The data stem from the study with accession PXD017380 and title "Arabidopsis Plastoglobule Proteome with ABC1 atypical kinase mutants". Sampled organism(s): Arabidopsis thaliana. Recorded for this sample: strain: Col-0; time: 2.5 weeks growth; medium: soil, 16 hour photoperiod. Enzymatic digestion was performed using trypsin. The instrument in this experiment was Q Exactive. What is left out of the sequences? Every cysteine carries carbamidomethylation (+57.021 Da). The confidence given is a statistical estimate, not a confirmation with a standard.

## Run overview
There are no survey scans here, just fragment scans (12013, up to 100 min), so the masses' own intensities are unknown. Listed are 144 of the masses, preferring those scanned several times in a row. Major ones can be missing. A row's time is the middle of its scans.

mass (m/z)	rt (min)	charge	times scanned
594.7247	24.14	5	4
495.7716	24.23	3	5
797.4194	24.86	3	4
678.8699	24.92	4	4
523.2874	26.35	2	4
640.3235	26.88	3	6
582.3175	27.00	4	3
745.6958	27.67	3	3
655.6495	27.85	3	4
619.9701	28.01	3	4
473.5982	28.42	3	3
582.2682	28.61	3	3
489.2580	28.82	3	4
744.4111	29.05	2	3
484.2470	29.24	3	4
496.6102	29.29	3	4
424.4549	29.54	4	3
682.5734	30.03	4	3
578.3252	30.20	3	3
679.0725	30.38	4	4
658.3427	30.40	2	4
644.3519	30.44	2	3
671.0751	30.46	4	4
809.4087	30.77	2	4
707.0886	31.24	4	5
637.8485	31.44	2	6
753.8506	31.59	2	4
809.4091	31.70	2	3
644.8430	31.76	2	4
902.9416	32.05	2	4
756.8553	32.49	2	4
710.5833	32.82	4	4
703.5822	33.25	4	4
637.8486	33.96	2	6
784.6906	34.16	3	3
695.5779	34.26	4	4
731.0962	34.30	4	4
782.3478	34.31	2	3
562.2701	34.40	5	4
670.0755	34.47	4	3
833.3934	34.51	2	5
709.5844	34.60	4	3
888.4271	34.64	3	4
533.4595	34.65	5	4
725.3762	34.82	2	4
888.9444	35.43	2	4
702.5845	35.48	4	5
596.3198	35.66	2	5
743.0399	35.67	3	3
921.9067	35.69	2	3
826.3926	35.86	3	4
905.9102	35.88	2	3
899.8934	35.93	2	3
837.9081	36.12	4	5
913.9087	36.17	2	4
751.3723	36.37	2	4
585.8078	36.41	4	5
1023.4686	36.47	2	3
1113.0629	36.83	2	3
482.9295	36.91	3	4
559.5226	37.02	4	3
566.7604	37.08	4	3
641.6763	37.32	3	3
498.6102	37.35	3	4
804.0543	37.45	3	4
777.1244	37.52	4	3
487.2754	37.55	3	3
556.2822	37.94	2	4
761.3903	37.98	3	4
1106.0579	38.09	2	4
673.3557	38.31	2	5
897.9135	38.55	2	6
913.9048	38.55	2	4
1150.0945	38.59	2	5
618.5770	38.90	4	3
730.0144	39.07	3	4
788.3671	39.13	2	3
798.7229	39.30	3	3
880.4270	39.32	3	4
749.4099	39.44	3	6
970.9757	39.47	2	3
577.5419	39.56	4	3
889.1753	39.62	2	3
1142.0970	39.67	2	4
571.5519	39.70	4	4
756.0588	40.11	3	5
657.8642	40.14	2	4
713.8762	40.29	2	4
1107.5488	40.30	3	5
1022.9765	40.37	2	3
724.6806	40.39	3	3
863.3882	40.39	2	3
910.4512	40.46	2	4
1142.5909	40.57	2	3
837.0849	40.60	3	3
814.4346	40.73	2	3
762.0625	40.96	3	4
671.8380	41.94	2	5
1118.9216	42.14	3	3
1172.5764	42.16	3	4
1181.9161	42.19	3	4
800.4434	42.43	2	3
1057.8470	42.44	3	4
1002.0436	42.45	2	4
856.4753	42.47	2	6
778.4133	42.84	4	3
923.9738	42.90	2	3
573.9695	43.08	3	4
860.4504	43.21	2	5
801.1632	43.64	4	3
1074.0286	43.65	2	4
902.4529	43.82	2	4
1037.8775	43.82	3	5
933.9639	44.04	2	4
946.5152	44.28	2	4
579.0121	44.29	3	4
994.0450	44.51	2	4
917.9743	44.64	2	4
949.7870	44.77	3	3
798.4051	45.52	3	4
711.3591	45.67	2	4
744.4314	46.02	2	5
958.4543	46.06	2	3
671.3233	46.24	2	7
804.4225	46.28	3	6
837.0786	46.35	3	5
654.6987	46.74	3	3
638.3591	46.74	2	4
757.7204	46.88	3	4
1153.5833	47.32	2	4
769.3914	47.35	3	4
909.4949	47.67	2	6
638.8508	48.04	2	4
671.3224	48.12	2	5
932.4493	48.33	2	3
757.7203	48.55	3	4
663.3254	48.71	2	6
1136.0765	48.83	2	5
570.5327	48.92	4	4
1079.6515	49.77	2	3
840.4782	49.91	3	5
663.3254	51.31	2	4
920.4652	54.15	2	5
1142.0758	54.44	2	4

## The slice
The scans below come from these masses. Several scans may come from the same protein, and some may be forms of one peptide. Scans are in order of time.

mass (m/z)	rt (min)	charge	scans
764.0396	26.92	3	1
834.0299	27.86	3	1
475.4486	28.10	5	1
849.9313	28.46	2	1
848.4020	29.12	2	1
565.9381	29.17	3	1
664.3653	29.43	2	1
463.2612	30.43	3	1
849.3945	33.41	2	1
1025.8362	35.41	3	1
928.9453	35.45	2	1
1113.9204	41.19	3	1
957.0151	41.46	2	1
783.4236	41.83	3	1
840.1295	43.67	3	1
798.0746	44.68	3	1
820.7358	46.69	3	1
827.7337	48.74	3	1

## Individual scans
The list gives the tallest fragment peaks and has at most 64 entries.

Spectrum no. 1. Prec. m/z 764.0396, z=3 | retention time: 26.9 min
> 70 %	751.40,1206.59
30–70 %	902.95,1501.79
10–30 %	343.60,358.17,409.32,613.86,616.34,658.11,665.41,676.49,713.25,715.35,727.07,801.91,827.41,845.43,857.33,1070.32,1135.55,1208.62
Ranked matches:
  VEEQDSTPVVAEDKETVASEK (good)
Peak labels:
y10	1135.55
y11	1206.59
y14	1501.79
y14++	751.40
y15++	801.91
y16++	845.43
y17++	902.95
b3	358.17
y6-H2O	616.34

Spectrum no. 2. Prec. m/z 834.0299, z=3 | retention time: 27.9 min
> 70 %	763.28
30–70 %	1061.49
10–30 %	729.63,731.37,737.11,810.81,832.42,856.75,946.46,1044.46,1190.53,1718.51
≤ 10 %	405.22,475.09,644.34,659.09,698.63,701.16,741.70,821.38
Ranked matches:
  YQLGASSNSTDDAEDNTSTNNAPK (good)
Peak labels:
y6	644.34
y7	731.37
y8	832.42
y9	946.46
y10	1061.49
y11	1190.53
b3	405.22
b8	821.38
y10-NH3	1044.46

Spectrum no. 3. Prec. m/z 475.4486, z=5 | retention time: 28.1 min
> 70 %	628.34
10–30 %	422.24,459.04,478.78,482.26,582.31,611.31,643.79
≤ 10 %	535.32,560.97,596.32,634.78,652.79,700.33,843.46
Ranked matches:
  EKEIEM(ox)QREDLLSKPENIR (good)
Peak labels:
y5	628.34
y7	843.46
y7++	422.24
y8++	478.78
y9++	535.32
y14+++	582.31
b10++	652.79
b4-H2O	482.26
b5-H2O	611.31
b10-H2O++	643.79
b11-H2O++	700.33

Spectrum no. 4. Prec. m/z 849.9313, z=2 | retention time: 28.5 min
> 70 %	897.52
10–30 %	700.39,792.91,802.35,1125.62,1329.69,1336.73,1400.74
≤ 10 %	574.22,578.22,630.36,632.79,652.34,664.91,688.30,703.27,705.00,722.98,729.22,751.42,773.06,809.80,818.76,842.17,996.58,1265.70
Ranked matches:
  NPSAGM(ox)EVPVAGGGNVVK (good)
Peak labels:
y7	630.36
y10	897.52
y11	996.58
y12	1125.62
y14	1329.69
y15	1400.74
y17++	792.91
b6	574.22
b7	703.27
b8	802.35

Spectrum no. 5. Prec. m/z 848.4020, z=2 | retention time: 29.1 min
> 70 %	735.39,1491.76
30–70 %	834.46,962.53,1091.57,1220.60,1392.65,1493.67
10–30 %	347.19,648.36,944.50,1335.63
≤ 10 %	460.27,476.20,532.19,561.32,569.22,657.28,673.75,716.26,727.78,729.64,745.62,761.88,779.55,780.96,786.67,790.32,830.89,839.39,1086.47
Ranked matches:
  TTTGDEEQVSSTLAEK (firm)
Peak labels:
y3	347.19
y4	460.27
y5	561.32
y6	648.36
y7	735.39
y8	834.46
y9	962.53
y10	1091.57
y11	1220.60
y12	1335.63
y13	1392.65
y14	1493.67
b5	476.20
y9-H2O	944.50
b7-H2O	716.26
prec-H2O++	839.39

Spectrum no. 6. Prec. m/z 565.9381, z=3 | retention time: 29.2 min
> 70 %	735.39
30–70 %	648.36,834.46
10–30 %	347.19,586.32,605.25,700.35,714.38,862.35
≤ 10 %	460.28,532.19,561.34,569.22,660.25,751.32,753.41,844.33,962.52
Same neutral mass as scan 5, in a different charge state and at about the same time. Shared peaks include that scan's y4, y5, y6, y7, y8 and y9.
Ranked matches:
  TTTGDEEQVSSTLAEK (good)
Peak labels:
y4	460.28
y5	561.34
y6	648.36
y7	735.39
y8	834.46
y9	962.52
b6	605.25
b8	862.35
b8-H2O	844.33

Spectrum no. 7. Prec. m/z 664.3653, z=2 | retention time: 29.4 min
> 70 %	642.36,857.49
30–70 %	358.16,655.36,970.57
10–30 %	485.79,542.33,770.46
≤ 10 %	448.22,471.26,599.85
Ranked matches:
  EDLLSKPEQIR (firm)
Peak labels:
y5	642.36
y6	770.46
y7	857.49
y8	970.57
y8++	485.79
y9++	542.33
y10++	599.85
b3	358.16
b8-NH3++	448.22
prec-H2O++	655.36

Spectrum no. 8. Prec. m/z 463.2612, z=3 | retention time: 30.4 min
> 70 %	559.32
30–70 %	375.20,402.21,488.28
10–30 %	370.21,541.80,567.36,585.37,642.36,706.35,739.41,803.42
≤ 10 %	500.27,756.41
Ranked matches:
  LKLETPM(ox)AIAER (good)
Peak labels:
y3	375.20
y4	488.28
y5	559.32
y6	706.35
y7	803.42
y7++	402.21
b5	585.37
y6-CH4SO	642.36
y7-CH4SO	739.41
b5-H2O	567.36

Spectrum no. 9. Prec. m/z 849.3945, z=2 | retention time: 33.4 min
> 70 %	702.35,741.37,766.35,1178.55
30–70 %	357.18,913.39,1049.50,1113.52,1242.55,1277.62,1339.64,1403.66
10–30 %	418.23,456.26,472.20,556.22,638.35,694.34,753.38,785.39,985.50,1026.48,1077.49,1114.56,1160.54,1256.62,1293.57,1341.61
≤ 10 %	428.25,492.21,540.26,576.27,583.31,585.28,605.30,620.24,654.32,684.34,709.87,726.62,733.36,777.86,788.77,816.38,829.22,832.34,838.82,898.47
Ranked matches:
  IDQVESLM(ox)PLM(diox)DMK (tentative)
  IDQVESLM(ox)PLMDM(diox)K (tentative)
Peak labels (first sequence):
y4	556.22
y6	766.35
y7	913.39
y8	1026.48
y9	1113.52
y10	1242.55
y11	1341.61
b5	585.28
b7	785.39
y9-CH4SO	1049.50
y10-CH4SO	1178.55
y11-CH4SO	1277.62
b6-H2O	654.32
internal DQVE	472.20
internal PLM(diox)DM	620.24

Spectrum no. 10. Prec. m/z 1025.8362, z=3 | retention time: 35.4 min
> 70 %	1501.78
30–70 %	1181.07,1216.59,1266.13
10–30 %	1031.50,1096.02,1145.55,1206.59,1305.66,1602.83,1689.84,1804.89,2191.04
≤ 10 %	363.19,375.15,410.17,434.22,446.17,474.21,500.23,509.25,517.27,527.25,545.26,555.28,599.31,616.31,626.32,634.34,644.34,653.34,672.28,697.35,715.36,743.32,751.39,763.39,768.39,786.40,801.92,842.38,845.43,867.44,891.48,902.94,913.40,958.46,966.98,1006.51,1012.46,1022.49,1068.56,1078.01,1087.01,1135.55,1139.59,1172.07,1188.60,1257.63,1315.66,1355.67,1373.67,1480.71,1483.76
Against scan 1, the neutral mass is about 785.39 Da heavier. The peaks in common include scan 1's y10, y11, y14, y14++, y15++, y16++ and y17++.
Ranked matches:
  ATGTDVVAAVEEQDSTPVVAEDKETVASEK (firm)
Peak labels:
y3	363.19
y4	434.22
y6	634.34
y7	763.39
y8	891.48
y9	1006.51
y10	1135.55
y11	1206.59
y12	1305.66
y12++	653.34
y14	1501.78
y14++	751.39
y15	1602.83
y15++	801.92
y16	1689.84
y16++	845.43
y17	1804.89
y17++	902.94
y18++	966.98
y19++	1031.50
y20	2191.04
y20++	1096.02
y21++	1145.55
y22++	1181.07
y23++	1216.59
y24++	1266.13
y25++	1315.66
b6	545.26
b7	644.34
b8	715.36
b9	786.40
y14-H2O	1483.76
y18-NH3++	958.46
y19-H2O++	1022.49
y20-H2O++	1087.01
y22-H2O++	1172.07
y24-NH3++	1257.63
b6-H2O	527.25
b7-H2O	626.32
b8-H2O	697.35
b9-H2O	768.39
internal TGTD	375.15

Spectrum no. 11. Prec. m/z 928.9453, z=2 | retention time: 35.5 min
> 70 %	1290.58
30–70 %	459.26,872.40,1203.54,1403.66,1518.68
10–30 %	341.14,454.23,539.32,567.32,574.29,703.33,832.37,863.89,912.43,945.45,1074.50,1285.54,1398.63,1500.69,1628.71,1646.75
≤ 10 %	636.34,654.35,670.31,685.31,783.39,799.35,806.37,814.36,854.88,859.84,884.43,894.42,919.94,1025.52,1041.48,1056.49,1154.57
Ranked matches:
  LPQDLSEEIEEDPTGGK (firm)
Peak labels:
y5	459.26
y6	574.29
y7	703.33
y8	832.37
y9	945.45
y10	1074.50
y11	1203.54
y12	1290.58
y13	1403.66
y14	1518.68
y15	1646.75
y16++	872.40
b4	454.23
b5	567.32
b6	654.35
b7	783.39
b8	912.43
b9	1025.52
b10	1154.57
b12	1398.63
y8-H2O	814.36
y10-H2O	1056.49
y16-NH3++	863.89
b6-H2O	636.34
b8-H2O	894.42
a5	539.32
prec-H2O++	919.94
internal PQDLSE	670.31

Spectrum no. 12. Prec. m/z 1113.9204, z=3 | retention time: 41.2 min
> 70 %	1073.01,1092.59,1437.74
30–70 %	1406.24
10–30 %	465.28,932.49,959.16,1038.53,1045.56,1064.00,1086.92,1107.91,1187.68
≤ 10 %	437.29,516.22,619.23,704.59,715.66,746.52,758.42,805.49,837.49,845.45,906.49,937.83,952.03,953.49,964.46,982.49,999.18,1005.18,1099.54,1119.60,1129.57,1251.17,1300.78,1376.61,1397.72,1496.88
Ranked matches: not identified

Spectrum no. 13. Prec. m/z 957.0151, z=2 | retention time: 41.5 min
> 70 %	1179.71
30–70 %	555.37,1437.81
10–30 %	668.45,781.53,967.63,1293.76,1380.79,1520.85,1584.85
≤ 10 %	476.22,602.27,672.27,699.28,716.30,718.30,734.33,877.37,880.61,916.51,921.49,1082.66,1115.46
Ranked matches:
  NTLM(ox)GSNPDSVLLPLVAR (firm)
Peak labels:
y5	555.37
y6	668.45
y7	781.53
y8	880.61
y9	967.63
y10	1082.66
y11	1179.71
y12	1293.76
y13	1380.79
y14	1437.81
y15	1584.85
b4	476.22
y15-CH4SO	1520.85
b6-H2O	602.27
b11-NH3	1115.46

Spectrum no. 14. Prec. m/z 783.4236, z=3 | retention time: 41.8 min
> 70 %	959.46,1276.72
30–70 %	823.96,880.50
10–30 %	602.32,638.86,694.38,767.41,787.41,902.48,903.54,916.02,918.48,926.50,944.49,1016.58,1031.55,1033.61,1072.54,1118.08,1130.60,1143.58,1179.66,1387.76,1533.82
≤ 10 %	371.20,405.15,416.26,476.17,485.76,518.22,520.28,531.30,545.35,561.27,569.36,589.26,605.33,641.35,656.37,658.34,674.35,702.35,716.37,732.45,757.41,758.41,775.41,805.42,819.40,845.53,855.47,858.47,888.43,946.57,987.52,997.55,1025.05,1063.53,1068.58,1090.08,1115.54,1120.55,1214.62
Ranked matches:
  LGEW(diox)ALLEQPYIKDDSVLVK (good)
Peak labels:
y7	775.41
y10	1179.66
y11	1276.72
y11++	638.86
y13	1533.82
y13++	767.41
y14++	823.96
y15++	880.50
y16++	916.02
y17++	1025.05
y19++	1118.08
b4	518.22
b5	589.26
b6	702.35
b8	944.49
b9	1072.54
b13++	787.41
y7-H2O	757.41
y7-NH3	758.41
y12-NH3	1387.76
y12-NH3++	694.38
a6	674.35
internal YIKD	520.28

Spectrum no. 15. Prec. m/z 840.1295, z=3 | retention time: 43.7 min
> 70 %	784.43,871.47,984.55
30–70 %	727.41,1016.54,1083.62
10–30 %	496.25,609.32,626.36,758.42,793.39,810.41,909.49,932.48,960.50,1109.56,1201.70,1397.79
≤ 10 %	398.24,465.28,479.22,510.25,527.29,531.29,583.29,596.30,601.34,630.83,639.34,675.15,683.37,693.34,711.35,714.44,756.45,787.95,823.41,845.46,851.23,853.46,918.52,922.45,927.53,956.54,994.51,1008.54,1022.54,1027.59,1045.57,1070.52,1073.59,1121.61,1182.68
Ranked matches:
  GNILEVGPQNVSQVVLSGPVLNER (firm)
Peak labels:
y4	531.29
y6	727.41
y7	784.43
y8	871.47
y9	984.55
y10	1083.62
y11	1182.68
y13	1397.79
y17++	918.52
b4	398.24
b5	527.29
b6	626.36
b7	683.37
b10	1022.54
b11	1121.61
y8-H2O	853.46
y17-H2O++	909.49
b5-NH3	510.25
b6-NH3	609.32

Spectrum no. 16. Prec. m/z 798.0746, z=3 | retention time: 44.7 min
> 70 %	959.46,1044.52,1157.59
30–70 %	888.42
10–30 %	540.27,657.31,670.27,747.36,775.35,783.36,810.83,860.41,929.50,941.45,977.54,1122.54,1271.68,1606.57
Ranked matches:
  NVAAGM(ox)TGGLAYILDEDNTLLPK (good)
Peak labels:
y8	929.50
y9	1044.52
y10	1157.59
b9	775.35
b10	888.42
b11	959.46
b12	1122.54
b11-H2O	941.45

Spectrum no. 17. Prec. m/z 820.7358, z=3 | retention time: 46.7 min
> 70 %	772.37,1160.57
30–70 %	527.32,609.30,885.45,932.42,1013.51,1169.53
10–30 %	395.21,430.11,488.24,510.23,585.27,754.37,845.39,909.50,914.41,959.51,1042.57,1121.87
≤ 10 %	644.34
Ranked matches:
  ALGM(ox)AGQEASPASLFQLYVDYGR (good)
Peak labels:
y3	395.21
y4	510.23
y5	609.30
y6	772.37
y7	885.45
y8	1013.51
y9	1160.57
b9	845.39
b10	932.42
b10-H2O	914.41
b13-H2O	1169.53
internal PASLFQ	644.34

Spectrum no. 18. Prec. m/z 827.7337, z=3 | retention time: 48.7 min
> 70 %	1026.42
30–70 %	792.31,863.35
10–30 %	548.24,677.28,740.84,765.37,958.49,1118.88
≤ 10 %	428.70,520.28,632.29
Ranked matches:
  FVFAQTLSPFAFVYADEGGDSGR (tentative)
Peak labels:
y6	548.24
y7	677.28
y8	792.31
y9	863.35
y10	1026.42

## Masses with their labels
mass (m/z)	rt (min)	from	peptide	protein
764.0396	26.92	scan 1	VEEQDSTPVVAEDKETVASEK	PETs
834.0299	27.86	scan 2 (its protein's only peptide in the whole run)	YQLGASSNSTDDAEDNTSTNNAPK	STT3A (rests on one peptide)
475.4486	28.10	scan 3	EKEIEM(ox)QREDLLSKPENIR	PETs
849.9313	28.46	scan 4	NPSAGM(ox)EVPVAGGGNVVK	NUP160
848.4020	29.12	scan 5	TTTGDEEQVSSTLAEK	GLU2
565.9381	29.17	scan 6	TTTGDEEQVSSTLAEK	GLU2
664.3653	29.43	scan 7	EDLLSKPEQIR	PETs
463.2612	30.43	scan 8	LKLETPM(ox)AIAER	FZL
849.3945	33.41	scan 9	IDQVESLM(ox)PLM(diox)DMK (site uncertain)	SAP130A
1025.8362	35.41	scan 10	ATGTDVVAAVEEQDSTPVVAEDKETVASEK	PETs
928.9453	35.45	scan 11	LPQDLSEEIEEDPTGGK	SAP130A
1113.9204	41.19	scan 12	unknown	-
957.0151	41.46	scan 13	NTLM(ox)GSNPDSVLLPLVAR	FZL
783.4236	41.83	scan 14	LGEW(diox)ALLEQPYIKDDSVLVK	PETs
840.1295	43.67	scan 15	GNILEVGPQNVSQVVLSGPVLNER	GLU2
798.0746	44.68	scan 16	NVAAGM(ox)TGGLAYILDEDNTLLPK	GLU2
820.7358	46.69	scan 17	ALGM(ox)AGQEASPASLFQLYVDYGR	NUP160
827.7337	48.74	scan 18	FVFAQTLSPFAFVYADEGGDSGR (uncertain)	NUP160, if the peptide is right

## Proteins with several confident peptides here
- Scans 1, 3, 7, 10 and 14: 5 peptides of Polyprotein of EF-Ts, chloroplastic (PETs, Q9SZD6). These scans cover residues 74-103, 646-656, 876-894 and 906-925 of its 953 residues.
- Scans 4 and 17: 2 peptides of Nuclear pore complex protein NUP160 (NUP160, Q9C811). These scans cover residues 7-24 and 1383-1405 of its 1495 residues. Scan 18 may belong here too.
- Scans 5, 6, 15 and 16: 3 peptides of Ferredoxin-dependent glutamate synthase 2, chloroplastic (GLU2, Q9T0P4). These scans cover residues 637-660, 1520-1542 and 1614-1629 of its 1629 residues.
- Scans 8 and 13: 2 peptides of Probable transmembrane GTPase FZO-like, chloroplastic (FZL, Q1KPV0). These scans cover residues 172-189 and 579-590 of its 912 residues.
- Scans 9 and 11: 2 peptides of Spliceosome-associated protein 130 A (SAP130A, P0DKL4). These scans cover residues 396-409 and 1056-1072 of its 1214 residues.